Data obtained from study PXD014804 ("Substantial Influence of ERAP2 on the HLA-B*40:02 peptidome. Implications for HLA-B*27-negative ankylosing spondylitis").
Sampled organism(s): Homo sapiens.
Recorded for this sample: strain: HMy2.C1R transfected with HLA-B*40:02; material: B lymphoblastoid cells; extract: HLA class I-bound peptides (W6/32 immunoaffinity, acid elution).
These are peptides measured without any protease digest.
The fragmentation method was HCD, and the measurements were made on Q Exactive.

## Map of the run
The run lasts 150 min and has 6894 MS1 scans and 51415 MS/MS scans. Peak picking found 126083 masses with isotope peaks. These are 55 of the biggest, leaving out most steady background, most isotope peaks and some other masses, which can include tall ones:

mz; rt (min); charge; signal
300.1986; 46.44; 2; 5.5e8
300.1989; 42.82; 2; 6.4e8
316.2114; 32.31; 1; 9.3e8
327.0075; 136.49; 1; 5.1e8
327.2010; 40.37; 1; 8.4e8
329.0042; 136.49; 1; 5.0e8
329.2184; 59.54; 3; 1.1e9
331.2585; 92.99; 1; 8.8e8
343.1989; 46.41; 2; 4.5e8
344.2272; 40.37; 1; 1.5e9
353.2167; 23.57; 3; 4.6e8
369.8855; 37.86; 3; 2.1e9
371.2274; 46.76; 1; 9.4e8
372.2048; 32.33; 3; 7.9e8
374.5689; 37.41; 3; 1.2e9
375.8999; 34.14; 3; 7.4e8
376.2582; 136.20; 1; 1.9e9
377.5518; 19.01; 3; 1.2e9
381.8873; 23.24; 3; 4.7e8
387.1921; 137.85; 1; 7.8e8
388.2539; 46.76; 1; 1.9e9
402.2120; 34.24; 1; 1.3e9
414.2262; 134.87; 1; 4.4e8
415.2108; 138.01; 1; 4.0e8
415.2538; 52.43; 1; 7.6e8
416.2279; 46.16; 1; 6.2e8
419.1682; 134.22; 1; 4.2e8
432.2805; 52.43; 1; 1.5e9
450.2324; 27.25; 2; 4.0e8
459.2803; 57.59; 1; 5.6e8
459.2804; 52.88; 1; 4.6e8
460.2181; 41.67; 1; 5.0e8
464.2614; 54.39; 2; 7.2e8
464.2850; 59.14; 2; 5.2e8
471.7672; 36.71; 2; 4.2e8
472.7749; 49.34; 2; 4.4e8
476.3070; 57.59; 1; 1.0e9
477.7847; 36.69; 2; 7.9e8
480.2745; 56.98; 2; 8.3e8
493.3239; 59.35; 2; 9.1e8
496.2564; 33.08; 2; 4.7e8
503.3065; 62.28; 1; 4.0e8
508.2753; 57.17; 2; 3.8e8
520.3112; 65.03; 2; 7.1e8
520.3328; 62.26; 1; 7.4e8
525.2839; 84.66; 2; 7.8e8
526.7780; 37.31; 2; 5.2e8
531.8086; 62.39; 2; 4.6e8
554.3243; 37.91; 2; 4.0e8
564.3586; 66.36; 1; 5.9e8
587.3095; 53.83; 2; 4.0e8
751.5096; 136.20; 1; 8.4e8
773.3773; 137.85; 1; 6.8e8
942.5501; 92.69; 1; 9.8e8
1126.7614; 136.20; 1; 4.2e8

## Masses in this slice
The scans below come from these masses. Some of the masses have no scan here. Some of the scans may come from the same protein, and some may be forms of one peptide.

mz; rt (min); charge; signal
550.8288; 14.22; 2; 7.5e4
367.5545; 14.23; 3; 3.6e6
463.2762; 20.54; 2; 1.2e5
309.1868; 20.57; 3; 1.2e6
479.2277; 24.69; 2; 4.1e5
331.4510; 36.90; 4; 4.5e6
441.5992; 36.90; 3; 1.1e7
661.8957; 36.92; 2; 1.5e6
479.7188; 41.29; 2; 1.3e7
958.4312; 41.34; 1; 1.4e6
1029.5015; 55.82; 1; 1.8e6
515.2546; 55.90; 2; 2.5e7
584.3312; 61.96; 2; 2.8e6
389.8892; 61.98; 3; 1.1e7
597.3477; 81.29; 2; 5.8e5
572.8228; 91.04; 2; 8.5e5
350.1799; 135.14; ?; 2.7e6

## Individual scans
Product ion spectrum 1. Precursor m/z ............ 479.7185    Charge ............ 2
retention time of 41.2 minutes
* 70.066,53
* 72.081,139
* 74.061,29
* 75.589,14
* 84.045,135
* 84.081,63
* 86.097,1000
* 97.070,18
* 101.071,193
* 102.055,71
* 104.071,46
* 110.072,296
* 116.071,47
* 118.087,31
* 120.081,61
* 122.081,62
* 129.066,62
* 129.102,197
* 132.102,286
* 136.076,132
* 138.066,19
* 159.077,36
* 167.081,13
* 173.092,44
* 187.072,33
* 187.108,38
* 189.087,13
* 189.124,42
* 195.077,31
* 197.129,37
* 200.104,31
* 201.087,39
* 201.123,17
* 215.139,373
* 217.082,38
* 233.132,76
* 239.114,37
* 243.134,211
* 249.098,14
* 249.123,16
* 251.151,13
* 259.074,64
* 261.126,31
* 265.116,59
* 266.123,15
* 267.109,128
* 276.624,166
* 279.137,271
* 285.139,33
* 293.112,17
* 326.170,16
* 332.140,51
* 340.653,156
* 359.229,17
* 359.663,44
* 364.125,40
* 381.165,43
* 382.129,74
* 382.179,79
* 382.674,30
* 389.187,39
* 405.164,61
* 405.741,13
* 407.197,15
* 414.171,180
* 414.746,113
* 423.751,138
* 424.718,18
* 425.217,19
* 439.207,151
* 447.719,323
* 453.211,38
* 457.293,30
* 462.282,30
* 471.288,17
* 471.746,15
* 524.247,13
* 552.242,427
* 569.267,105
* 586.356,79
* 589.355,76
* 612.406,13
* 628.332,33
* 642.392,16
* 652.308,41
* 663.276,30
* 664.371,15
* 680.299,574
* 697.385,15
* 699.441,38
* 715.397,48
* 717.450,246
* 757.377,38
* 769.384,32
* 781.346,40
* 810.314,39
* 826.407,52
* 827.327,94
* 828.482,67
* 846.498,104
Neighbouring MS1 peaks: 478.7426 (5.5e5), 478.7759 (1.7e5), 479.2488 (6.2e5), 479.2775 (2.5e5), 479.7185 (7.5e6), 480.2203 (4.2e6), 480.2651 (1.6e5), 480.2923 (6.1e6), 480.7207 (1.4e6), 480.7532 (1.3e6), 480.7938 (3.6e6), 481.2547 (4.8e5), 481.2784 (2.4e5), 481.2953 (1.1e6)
Interpreted peaks: y1 at 132.10 | y2 at 279.14 | y3 at 407.20 | b2 at 267.11 | b5 at 552.24 | b5++ at 276.62 | b6 at 680.30 | b6++ at 340.65 | b7++ at 414.17 | y2-CH4SO at 215.14 | y2-H2O at 261.13 | y3-H2O at 389.19 | y6-CH4SO at 628.33 | y7-CH4SO at 757.38 | b2-H2O at 249.10 | b3-H2O at 364.13 | b6-NH3 at 663.28 | b6-NH3++ at 332.14 | b7-NH3 at 810.31 | b7-H2O++ at 405.16 | a2 at 239.11 | a5 at 524.25 | a6 at 652.31 | precursor-CH4SO++ at 447.72 | internal AQ at 200.10 | imm. V at 72.08 | imm. E-H2O at 84.05 | imm. L/I at 86.10 | imm. Q at 101.07 | imm. E at 102.06 | imm. H at 110.07
Shortlist:
  HEDVAQM(+15.99)L [0.99]
Source protein: Phosphatidylinositol 4,5-bisphosphate 3-kinase catalytic subunit delta isoform (PIK3CD, O00329)
Another precursor seems to contribute: LEKKLSEL (2+), giving b2 at 243.13 | y5 at 589.36 | b5 at 612.41 | b6 at 699.44 | y6 at 717.45 | b7 at 828.48 | y7 at 846.50

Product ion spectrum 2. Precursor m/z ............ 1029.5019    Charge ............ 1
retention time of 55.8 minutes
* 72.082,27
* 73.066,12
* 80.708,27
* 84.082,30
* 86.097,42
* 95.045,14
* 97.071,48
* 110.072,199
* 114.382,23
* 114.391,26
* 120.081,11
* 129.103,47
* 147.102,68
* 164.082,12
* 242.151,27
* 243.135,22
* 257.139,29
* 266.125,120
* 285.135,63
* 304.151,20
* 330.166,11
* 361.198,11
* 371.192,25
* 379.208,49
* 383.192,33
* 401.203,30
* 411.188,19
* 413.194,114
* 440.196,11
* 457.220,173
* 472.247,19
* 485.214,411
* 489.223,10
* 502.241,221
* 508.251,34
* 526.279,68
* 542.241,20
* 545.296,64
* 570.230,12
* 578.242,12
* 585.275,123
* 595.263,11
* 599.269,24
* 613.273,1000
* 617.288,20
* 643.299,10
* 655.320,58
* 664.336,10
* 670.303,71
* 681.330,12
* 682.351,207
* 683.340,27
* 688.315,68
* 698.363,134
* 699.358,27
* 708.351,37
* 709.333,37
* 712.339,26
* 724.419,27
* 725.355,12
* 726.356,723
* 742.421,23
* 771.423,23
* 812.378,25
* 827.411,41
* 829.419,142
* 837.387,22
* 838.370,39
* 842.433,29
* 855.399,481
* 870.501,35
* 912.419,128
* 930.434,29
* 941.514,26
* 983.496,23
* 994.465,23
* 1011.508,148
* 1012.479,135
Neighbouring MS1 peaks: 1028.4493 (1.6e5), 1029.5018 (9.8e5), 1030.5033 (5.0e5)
Interpreted peaks: y3 at 304.15 | y5 at 545.30 | y6 at 682.35 | y7 at 829.42 | b4 at 485.21 | b5 at 613.27 | b6 at 726.36 | b7 at 855.40 | b8 at 912.42 | y6-H2O at 664.34 | b5-H2O at 595.26 | b6-H2O at 708.35 | b6-NH3 at 709.33 | b7-H2O at 837.39 | b7-NH3 at 838.37 | a4 at 457.22 | a5 at 585.28 | a6 at 698.36 | precursor-NH3 at 1012.48 | internal QI at 242.15 | internal IE at 243.14 | internal FH-CO at 257.14 | internal HQ at 266.13 | internal FH at 285.14 | internal QIE at 371.19 | internal HQI at 379.21 | internal FHQ at 413.19 | internal HQIE at 508.25 | internal FHQI at 526.28 | imm. V at 72.08 | imm. L/I at 86.10 | imm. H at 110.07 | imm. F at 120.08
Shortlist:
  AEFHQIEGV [0.99]
Source protein: Phenylalanine--tRNA ligase alpha subunit (FARSA, Q9Y285)

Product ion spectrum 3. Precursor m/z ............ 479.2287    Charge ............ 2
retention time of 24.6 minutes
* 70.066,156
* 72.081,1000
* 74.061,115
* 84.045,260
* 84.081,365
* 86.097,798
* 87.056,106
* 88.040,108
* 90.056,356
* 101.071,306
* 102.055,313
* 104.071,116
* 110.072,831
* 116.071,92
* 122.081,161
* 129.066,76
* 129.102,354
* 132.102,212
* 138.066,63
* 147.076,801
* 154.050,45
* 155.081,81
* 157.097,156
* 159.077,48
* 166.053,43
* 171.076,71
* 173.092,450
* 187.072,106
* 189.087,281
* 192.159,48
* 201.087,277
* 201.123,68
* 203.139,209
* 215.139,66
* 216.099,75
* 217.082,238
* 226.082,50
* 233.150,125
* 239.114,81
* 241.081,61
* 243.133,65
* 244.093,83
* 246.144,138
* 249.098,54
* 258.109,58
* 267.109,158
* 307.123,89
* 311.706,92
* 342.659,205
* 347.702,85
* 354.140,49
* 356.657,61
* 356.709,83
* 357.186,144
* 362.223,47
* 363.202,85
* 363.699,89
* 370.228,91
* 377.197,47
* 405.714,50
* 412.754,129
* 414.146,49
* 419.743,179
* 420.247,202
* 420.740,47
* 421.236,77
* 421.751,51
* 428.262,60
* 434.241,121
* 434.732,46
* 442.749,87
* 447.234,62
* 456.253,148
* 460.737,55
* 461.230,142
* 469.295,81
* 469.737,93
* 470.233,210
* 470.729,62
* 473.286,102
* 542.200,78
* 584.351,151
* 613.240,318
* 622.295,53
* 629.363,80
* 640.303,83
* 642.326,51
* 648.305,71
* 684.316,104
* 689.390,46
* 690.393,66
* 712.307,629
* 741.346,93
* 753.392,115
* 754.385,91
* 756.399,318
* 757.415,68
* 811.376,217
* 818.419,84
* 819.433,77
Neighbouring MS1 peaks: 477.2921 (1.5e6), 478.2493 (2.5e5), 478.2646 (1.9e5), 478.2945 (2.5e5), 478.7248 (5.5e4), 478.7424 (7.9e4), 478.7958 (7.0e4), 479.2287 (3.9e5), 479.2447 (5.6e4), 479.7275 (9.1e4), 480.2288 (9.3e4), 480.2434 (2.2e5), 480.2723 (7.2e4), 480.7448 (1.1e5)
Interpreted peaks: y1 at 90.06 | y2 at 147.08 | y3 at 246.14 | b3 at 414.15 | b4 at 542.20 | b5 at 613.24 | b5++ at 307.12 | b6 at 712.31 | b6++ at 356.66 | b7 at 811.38 | y2-H2O at 129.07 | b6-CH4SO at 648.31 | a6 at 684.32 | imm. V at 72.08 | imm. E-H2O at 84.05 | imm. Q at 101.07 | imm. E at 102.06 | imm. H at 110.07
Shortlist:
  M(+15.99)EHQAVVGA [0.99]
Source protein: Phenylalanine--tRNA ligase alpha subunit (FARSA, Q9Y285)

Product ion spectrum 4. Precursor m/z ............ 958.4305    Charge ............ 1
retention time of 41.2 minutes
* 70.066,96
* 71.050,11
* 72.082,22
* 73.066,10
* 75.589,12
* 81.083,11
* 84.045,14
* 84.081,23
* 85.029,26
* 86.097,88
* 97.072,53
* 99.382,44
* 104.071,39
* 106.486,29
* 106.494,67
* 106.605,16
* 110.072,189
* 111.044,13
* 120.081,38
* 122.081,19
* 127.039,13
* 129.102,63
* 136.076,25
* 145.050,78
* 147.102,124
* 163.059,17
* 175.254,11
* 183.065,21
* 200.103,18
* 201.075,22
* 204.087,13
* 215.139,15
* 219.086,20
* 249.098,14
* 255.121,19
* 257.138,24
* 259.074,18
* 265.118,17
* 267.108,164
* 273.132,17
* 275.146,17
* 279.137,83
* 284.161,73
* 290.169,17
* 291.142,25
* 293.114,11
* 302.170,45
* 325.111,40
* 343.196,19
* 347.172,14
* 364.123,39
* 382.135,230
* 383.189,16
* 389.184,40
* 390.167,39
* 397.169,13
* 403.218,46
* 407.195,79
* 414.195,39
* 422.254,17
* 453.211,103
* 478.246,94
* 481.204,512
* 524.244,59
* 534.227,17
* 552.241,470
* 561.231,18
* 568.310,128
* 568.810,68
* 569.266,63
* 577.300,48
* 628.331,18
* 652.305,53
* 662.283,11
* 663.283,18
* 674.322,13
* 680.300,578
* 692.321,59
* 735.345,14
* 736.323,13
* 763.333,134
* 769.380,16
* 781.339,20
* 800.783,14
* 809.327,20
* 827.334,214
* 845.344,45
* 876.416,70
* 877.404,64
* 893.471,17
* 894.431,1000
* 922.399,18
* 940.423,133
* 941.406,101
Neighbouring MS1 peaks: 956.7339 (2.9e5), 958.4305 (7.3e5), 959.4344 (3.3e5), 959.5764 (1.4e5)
The same neutral mass as scan 1, at another charge and at about the same time. Recurring here: scan 1's b2, b5, b6, y2 and y3.
Interpreted peaks: y2 at 279.14 | y3 at 407.20 | y5 at 577.30 | y6 at 692.32 | b2 at 267.11 | b3 at 382.14 | b4 at 481.20 | b5 at 552.24 | b6 at 680.30 | b7 at 827.33 | y2-CH4SO at 215.14 | y3-CH4SO at 343.20 | y3-H2O at 389.18 | y6-CH4SO at 628.33 | y6-H2O at 674.32 | b5-H2O at 534.23 | b6-H2O at 662.28 | b7-CH4SO at 763.33 | b7-H2O at 809.33 | a4 at 453.21 | a5 at 524.24 | a6 at 652.31 | precursor-CH4SO at 894.43 | precursor-H2O at 940.42 | precursor-NH3 at 941.41 | internal AQ at 200.10 | internal DVAQ at 414.20 | imm. V at 72.08 | imm. E-H2O at 84.05 | imm. L/I at 86.10 | imm. H at 110.07
Shortlist:
  HEDVAQM(+15.99)L [0.99]
Source protein: Phosphatidylinositol 4,5-bisphosphate 3-kinase catalytic subunit delta isoform (PIK3CD, O00329)

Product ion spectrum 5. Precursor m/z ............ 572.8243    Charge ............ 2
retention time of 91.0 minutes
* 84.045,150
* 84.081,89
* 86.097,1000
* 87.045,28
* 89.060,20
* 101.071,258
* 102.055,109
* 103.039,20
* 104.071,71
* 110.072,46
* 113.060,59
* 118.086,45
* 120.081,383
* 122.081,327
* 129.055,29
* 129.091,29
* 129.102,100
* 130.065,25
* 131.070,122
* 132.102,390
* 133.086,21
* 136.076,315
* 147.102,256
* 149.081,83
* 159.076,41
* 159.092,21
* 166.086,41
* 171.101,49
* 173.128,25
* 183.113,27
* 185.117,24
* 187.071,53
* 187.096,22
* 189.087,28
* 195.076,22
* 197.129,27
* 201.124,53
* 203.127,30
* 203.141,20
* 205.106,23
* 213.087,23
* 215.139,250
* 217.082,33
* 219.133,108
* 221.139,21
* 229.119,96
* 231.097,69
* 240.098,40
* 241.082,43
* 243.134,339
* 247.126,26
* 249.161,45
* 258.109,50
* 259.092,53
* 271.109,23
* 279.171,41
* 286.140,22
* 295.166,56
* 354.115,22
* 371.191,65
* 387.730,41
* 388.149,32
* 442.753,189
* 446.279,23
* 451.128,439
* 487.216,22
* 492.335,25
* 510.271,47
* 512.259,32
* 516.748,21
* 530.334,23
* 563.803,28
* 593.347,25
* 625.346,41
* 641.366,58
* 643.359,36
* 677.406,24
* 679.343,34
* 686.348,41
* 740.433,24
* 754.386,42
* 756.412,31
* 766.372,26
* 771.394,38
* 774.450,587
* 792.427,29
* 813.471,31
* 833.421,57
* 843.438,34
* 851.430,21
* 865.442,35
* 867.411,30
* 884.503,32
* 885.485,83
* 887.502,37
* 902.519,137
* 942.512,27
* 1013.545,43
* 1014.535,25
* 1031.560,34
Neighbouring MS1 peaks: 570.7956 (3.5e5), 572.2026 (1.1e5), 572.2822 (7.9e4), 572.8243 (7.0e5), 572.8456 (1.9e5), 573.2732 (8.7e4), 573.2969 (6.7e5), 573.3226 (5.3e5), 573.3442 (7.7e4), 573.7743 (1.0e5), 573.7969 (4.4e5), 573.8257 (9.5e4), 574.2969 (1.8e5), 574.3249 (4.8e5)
Interpreted peaks: y1 at 132.10 | y4 at 530.33 | y5 at 677.41 | y6 at 774.45 | y6++ at 387.73 | y7 at 902.52 | y8 at 1031.56 | b2 at 243.13 | b3 at 371.19 | b7 at 884.50 | b7++ at 442.75 | b8 at 1013.55 | y7-NH3 at 885.49 | y8-NH3 at 1014.54 | b6-NH3 at 754.39 | a2 at 215.14 | internal EQ-H2O at 240.10 | internal EQ at 258.11 | internal PFRIE at 643.36 | imm. E-H2O at 84.05 | imm. L/I at 86.10 | imm. Q at 101.07 | imm. E at 102.06 | imm. F at 120.08
Shortlist:
  LEQPFRIEL [0.99]
Source protein: Phosphatidylinositol 4,5-bisphosphate 3-kinase catalytic subunit delta isoform (PIK3CD, O00329)

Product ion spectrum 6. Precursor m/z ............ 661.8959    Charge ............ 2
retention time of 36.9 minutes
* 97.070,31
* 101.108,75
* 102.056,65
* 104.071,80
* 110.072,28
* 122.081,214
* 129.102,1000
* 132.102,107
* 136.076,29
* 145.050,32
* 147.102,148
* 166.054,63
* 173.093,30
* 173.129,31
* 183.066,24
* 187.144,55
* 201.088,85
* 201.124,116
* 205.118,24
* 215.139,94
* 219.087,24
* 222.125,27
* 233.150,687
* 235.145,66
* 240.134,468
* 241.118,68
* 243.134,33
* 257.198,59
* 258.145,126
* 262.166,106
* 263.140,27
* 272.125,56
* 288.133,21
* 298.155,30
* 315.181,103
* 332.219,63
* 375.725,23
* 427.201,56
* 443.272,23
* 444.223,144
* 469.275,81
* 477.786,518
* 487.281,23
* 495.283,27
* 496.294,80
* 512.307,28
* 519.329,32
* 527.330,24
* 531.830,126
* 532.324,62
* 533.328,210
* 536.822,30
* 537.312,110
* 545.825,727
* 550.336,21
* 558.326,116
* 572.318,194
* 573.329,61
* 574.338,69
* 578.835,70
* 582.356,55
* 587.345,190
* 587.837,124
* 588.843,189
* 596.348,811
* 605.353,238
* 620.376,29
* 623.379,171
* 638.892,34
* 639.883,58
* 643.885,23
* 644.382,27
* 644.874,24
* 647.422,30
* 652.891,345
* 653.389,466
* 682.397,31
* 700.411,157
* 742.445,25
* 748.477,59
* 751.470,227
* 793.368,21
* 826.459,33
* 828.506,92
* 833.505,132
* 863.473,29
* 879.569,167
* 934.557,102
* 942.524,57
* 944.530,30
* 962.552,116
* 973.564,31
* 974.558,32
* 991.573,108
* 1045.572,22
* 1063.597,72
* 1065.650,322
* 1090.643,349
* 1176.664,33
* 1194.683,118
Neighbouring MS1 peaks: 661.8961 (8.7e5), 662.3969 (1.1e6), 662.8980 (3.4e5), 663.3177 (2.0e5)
Interpreted peaks: y1 at 132.10 | y2 at 233.15 | y3 at 332.22 | y4 at 495.28 | y5 at 623.38 | y6 at 751.47 | y7 at 879.57 | y8 at 1065.65 | y8++ at 533.33 | y9 at 1194.68 | b2 at 258.15 | b3 at 444.22 | b4 at 572.32 | b5 at 700.41 | b6 at 828.51 | b7 at 991.57 | b7++ at 496.29 | b8 at 1090.64 | b8++ at 545.83 | b9++ at 596.35 | y2-H2O at 215.14 | y9-H2O at 1176.66 | y9-H2O++ at 588.84 | b2-H2O at 240.13 | b2-NH3 at 241.12 | b3-NH3 at 427.20 | b5-H2O at 682.40 | b7-H2O at 973.56 | b7-NH3 at 974.56 | b7-H2O++ at 487.28 | b8-H2O++ at 536.82 | b8-NH3++ at 537.31 | b9-H2O++ at 587.35 | b9-NH3++ at 587.84 | a1 at 101.11 | precursor-H2O++ at 652.89 | precursor-NH3++ at 653.39 | internal VT-CO at 173.13 | internal VT at 201.12 | internal YV-CO at 235.15 | internal KK at 257.20 | internal YV at 263.14 | internal WK at 315.18 | internal KKYV at 519.33 | imm. E at 102.06 | imm. Y at 136.08
Shortlist:
  KEWKKKYVTL [0.99]
Source protein: Arf-GAP with GTPase, ANK repeat and PH domain-containing protein 2 (AGAP2, Q99490) (or a close relative)

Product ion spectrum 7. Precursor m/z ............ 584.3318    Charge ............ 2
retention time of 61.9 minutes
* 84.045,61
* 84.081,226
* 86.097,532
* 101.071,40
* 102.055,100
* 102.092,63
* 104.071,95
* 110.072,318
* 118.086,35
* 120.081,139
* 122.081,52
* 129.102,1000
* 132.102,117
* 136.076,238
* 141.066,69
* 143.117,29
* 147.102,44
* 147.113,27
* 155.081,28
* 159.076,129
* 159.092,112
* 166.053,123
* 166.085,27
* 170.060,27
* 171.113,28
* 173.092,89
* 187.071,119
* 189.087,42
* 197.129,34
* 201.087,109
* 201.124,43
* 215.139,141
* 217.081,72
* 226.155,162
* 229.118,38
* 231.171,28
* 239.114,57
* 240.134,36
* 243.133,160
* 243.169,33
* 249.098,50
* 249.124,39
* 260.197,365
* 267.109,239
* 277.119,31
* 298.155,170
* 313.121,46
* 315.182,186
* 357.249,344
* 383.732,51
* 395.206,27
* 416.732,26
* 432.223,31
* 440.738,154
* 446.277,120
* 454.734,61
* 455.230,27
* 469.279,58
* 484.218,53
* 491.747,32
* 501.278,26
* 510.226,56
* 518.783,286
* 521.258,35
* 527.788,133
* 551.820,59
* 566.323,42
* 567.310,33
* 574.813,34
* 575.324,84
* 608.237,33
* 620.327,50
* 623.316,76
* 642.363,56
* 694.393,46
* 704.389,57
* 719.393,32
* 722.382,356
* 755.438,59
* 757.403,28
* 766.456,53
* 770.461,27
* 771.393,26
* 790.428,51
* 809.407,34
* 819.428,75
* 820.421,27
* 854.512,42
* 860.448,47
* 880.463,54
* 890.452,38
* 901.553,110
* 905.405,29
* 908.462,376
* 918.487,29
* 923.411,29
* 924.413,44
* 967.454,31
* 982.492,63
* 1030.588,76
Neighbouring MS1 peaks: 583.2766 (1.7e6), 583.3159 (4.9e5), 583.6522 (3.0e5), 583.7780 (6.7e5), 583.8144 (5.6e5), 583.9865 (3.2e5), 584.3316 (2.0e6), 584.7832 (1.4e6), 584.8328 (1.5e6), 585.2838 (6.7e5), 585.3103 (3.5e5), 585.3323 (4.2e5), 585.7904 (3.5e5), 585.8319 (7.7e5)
Interpreted peaks: y1 at 132.10 | y2 at 260.20 | y3 at 446.28 | y7 at 901.55 | y8 at 1030.59 | b2 at 267.11 | b3 at 395.21 | b4 at 510.23 | b5 at 623.32 | b6 at 722.38 | b7 at 908.46 | b7++ at 454.73 | b8++ at 518.78 | y2-NH3 at 243.17 | y6-H2O at 755.44 | b2-H2O at 249.10 | b7-H2O at 890.45 | a2 at 239.11 | a7 at 880.46 | precursor-H2O++ at 575.32 | imm. E-H2O at 84.05 | imm. K-NH3 at 84.08 | imm. L/I at 86.10 | imm. E at 102.06 | imm. H at 110.07 | imm. W at 159.09
Shortlist:
  HEKDLVWKL [0.99]
Source protein: Phosphatidylinositol 4,5-bisphosphate 3-kinase catalytic subunit delta isoform (PIK3CD, O00329)

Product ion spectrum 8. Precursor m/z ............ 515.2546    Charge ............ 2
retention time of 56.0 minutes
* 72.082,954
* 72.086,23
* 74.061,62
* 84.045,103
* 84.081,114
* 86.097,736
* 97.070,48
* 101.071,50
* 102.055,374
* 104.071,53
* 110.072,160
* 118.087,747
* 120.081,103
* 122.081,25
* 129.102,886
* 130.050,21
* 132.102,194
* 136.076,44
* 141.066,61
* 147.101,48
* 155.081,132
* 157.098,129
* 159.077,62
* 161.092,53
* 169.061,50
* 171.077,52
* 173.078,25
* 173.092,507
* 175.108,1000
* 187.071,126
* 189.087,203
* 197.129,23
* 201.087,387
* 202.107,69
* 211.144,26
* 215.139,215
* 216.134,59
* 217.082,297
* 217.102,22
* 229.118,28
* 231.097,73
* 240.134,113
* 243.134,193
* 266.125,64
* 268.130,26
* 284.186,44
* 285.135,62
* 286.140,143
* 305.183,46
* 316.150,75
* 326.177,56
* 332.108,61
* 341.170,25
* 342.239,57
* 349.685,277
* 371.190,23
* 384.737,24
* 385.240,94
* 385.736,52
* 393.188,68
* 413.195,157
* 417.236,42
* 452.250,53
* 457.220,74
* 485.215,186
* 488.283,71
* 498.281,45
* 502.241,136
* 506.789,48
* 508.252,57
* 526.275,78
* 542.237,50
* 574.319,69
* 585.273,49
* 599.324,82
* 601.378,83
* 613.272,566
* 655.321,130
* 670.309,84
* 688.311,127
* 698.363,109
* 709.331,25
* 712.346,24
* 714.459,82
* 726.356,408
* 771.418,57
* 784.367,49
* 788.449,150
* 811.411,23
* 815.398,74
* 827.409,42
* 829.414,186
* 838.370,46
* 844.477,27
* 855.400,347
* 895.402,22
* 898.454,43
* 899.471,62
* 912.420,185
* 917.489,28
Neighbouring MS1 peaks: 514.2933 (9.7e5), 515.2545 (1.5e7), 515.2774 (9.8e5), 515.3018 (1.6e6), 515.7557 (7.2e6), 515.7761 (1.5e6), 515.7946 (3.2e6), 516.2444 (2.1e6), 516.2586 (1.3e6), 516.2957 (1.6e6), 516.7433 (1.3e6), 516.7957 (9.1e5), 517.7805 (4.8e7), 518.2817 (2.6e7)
The same neutral mass as scan 2, in a different charge state and at about the same time. Shared peaks include scan 2's b4, b5, b6, b7, b8 and y7.
Interpreted peaks: y1 at 118.09 | y2 at 175.11 | y4 at 417.24 | y7 at 829.41 | b2 at 201.09 | b4 at 485.22 | b5 at 613.27 | b6 at 726.36 | b7 at 855.40 | b8 at 912.42 | y2-H2O at 157.10 | y3-H2O at 286.14 | y7-H2O at 811.41 | b6-NH3 at 709.33 | b7-NH3 at 838.37 | b8-NH3 at 895.40 | a2 at 173.09 | a4 at 457.22 | a6 at 698.36 | a7 at 827.41 | internal EG-CO at 159.08 | internal EG-H2O at 169.06 | internal EG at 187.07 | internal IE-CO at 215.14 | internal IE at 243.13 | internal HQ at 266.13 | internal FH at 285.14 | internal QIE at 371.19 | internal FHQ at 413.20 | internal HQIE at 508.25 | internal FHQI at 526.28 | internal EFHQ at 542.24 | imm. V at 72.08 | imm. E-H2O at 84.05 | imm. L/I at 86.10 | imm. Q at 101.07 | imm. E at 102.06 | imm. H at 110.07 | imm. F at 120.08
Shortlist:
  AEFHQIEGV [0.99]
Source protein: Phenylalanine--tRNA ligase alpha subunit (FARSA, Q9Y285)

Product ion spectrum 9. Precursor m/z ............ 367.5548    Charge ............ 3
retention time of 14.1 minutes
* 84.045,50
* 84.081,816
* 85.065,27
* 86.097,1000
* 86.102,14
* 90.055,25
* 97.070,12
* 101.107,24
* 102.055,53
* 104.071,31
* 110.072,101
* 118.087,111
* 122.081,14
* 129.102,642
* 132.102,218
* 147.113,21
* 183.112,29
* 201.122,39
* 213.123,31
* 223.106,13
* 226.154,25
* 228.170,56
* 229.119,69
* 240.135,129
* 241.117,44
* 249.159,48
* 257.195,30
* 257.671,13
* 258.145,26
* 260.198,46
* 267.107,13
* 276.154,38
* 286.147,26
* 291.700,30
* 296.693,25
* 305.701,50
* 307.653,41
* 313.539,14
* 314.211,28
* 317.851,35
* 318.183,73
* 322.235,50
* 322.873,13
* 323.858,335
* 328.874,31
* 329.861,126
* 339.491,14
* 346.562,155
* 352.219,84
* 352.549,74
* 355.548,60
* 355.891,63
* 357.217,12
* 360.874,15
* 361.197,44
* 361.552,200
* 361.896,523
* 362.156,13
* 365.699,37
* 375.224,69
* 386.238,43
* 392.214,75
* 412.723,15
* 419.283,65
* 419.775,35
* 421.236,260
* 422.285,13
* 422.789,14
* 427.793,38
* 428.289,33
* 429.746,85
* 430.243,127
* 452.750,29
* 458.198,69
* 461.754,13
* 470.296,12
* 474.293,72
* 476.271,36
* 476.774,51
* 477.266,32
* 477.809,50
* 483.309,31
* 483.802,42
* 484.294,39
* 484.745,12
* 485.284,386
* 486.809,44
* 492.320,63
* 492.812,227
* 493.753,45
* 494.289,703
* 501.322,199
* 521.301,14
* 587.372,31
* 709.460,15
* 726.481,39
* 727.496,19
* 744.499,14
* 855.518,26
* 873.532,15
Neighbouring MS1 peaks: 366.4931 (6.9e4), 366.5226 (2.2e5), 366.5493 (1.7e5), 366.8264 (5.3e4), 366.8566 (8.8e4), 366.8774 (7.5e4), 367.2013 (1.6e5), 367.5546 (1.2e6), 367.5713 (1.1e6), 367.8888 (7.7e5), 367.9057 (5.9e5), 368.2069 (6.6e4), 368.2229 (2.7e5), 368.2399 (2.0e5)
Interpreted peaks: y1 at 132.10 | y2 at 260.20 | y5++ at 322.24 | b2 at 286.15 | b4 at 458.20 | b5++ at 307.65 | b7++ at 421.24 | b8++ at 485.28 | b7-NH3++ at 412.72 | b8-H2O++ at 476.27 | b8-NH3++ at 476.77 | precursor-H2O+++ at 361.55 | imm. E-H2O at 84.05 | imm. K-NH3 at 84.08 | imm. L/I at 86.10 | imm. K at 101.11 | imm. E at 102.06
Shortlist:
  REGDRVKKL [0.90]
Source protein: Phosphatidylinositol 4,5-bisphosphate 3-kinase catalytic subunit delta isoform (PIK3CD, O00329)

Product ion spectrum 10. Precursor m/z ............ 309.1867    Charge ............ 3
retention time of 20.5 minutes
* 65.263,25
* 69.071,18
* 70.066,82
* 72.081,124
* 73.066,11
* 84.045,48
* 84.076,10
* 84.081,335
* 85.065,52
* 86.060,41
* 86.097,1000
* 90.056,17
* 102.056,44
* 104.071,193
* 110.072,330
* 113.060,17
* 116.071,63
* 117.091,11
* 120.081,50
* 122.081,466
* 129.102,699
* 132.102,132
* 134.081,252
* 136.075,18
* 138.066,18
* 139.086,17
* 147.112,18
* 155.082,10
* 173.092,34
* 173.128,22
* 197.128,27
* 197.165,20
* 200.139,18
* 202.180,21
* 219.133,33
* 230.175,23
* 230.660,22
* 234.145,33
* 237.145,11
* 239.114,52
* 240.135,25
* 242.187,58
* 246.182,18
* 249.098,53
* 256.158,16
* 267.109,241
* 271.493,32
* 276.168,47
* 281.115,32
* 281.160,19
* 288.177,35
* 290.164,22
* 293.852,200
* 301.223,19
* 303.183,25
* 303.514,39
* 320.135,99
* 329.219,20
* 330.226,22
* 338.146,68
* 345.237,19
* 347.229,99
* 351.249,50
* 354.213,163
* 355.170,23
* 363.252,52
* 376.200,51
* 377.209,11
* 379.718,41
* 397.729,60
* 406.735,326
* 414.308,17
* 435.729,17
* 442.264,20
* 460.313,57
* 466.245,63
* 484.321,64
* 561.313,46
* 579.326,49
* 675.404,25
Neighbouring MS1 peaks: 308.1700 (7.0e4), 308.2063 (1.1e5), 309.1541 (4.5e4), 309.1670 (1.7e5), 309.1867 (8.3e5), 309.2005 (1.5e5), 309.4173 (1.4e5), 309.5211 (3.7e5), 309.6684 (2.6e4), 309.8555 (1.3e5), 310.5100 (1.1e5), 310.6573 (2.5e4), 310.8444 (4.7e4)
Interpreted peaks: y1 at 132.10 | y2 at 219.13 | y3 at 347.23 | y4 at 460.31 | y4++ at 230.66 | y6++ at 330.23 | b2 at 267.11 | b3 at 338.15 | b4 at 466.25 | b5 at 579.33 | b5++ at 290.16 | b6++ at 354.21 | b7++ at 397.73 | y3-H2O at 329.22 | b2-H2O at 249.10 | b3-H2O at 320.14 | b5-H2O at 561.31 | b5-H2O++ at 281.16 | a2 at 239.11 | precursor-H2O+++ at 303.18 | precursor-NH3+++ at 303.51 | internal AK at 200.14 | internal KI at 242.19 | internal EAKI at 442.26 | imm. E-H2O at 84.05 | imm. K-NH3 at 84.08 | imm. L/I at 86.10 | imm. E at 102.06 | imm. H at 110.07
Shortlist:
  HEAKIKSL [0.99]
Source protein: Kinesin-1 heavy chain (KIF5B, P33176) (or a close relative)

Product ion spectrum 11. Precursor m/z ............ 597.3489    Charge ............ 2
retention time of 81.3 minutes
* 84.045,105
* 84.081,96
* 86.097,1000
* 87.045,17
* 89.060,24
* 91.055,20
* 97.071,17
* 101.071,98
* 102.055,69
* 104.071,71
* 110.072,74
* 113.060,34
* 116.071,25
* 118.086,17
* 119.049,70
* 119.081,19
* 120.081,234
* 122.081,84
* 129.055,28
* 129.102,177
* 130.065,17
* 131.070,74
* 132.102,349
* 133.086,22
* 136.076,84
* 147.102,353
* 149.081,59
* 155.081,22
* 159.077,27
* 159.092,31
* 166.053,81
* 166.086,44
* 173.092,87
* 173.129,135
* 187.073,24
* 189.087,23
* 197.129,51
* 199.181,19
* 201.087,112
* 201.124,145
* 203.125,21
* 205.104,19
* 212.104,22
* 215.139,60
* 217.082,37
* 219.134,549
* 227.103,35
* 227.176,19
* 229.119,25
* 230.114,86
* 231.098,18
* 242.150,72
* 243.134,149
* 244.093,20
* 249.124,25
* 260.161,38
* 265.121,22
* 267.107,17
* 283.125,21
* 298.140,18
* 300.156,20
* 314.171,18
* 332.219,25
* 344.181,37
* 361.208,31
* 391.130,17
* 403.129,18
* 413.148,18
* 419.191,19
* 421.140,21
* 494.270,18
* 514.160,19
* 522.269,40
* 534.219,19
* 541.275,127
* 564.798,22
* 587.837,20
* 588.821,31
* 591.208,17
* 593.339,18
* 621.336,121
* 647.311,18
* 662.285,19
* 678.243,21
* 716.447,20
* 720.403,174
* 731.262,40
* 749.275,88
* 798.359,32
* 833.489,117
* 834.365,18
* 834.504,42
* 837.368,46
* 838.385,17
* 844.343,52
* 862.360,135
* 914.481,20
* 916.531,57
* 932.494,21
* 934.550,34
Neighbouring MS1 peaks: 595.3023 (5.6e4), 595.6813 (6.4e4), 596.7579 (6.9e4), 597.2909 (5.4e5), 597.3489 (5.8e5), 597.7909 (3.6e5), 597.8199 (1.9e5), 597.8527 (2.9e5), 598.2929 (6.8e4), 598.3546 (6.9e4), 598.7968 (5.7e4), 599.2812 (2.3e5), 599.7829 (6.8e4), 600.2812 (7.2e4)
Interpreted peaks: y1 at 132.10 | y2 at 260.16 | y3 at 361.21 | b2 at 201.09 | b3 at 314.17 | b5 at 522.27 | b6 at 621.34 | b7 at 720.40 | b8 at 833.49 | y2-H2O at 242.15 | y2-NH3 at 243.13 | y3-NH3 at 344.18 | b9-H2O at 916.53 | a2 at 173.09 | a5 at 494.27 | a6 at 593.34 | imm. E-H2O at 84.05 | imm. L/I at 86.10 | imm. Q at 101.07 | imm. E at 102.06 | imm. H at 110.07
Shortlist:
  AELAHVVITQL [0.99]
Source protein: Arf-GAP with GTPase, ANK repeat and PH domain-containing protein 2 (AGAP2, Q99490)

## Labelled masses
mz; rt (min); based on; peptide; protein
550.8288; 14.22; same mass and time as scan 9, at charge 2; REGDRVKKL; PIK3CD
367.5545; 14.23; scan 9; REGDRVKKL; PIK3CD
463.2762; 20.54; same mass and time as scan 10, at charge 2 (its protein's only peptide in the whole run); HEAKIKSL; KIF5B (or a close relative) (rests on one peptide)
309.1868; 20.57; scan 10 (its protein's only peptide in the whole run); HEAKIKSL; KIF5B (or a close relative) (rests on one peptide)
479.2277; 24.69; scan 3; M(+15.99)EHQAVVGA; FARSA
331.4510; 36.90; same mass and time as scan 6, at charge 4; KEWKKKYVTL; AGAP2 (or a close relative)
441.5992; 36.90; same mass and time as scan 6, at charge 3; KEWKKKYVTL; AGAP2 (or a close relative)
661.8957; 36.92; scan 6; KEWKKKYVTL; AGAP2 (or a close relative)
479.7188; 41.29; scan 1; HEDVAQM(+15.99)L; PIK3CD
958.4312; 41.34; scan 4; HEDVAQM(+15.99)L; PIK3CD
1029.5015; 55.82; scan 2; AEFHQIEGV; FARSA
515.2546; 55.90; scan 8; AEFHQIEGV; FARSA
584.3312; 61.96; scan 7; HEKDLVWKL; PIK3CD
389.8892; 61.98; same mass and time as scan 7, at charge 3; HEKDLVWKL; PIK3CD
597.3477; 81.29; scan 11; AELAHVVITQL; AGAP2
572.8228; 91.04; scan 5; LEQPFRIEL; PIK3CD
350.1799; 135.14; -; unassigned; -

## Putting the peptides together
- Scans 1, 4, 5, 7 and 9: 4 peptides of Phosphatidylinositol 4,5-bisphosphate 3-kinase catalytic subunit delta isoform (PIK3CD, O00329). These scans cover residues 104-112, 319-327, 526-534 and 558-565 of its 1044 residues.
- Scans 2, 3 and 8: 2 peptides of Phenylalanine--tRNA ligase alpha subunit (FARSA, Q9Y285). These scans cover residues 32-40 and 368-376 of its 508 residues.
- Scans 6 and 11: 2 peptides of Arf-GAP with GTPase, ANK repeat and PH domain-containing protein 2 (AGAP2, Q99490). These scans cover residues 693-702 and 1099-1109 of its 1192 residues. 1 of the peptides could also come from a close relative.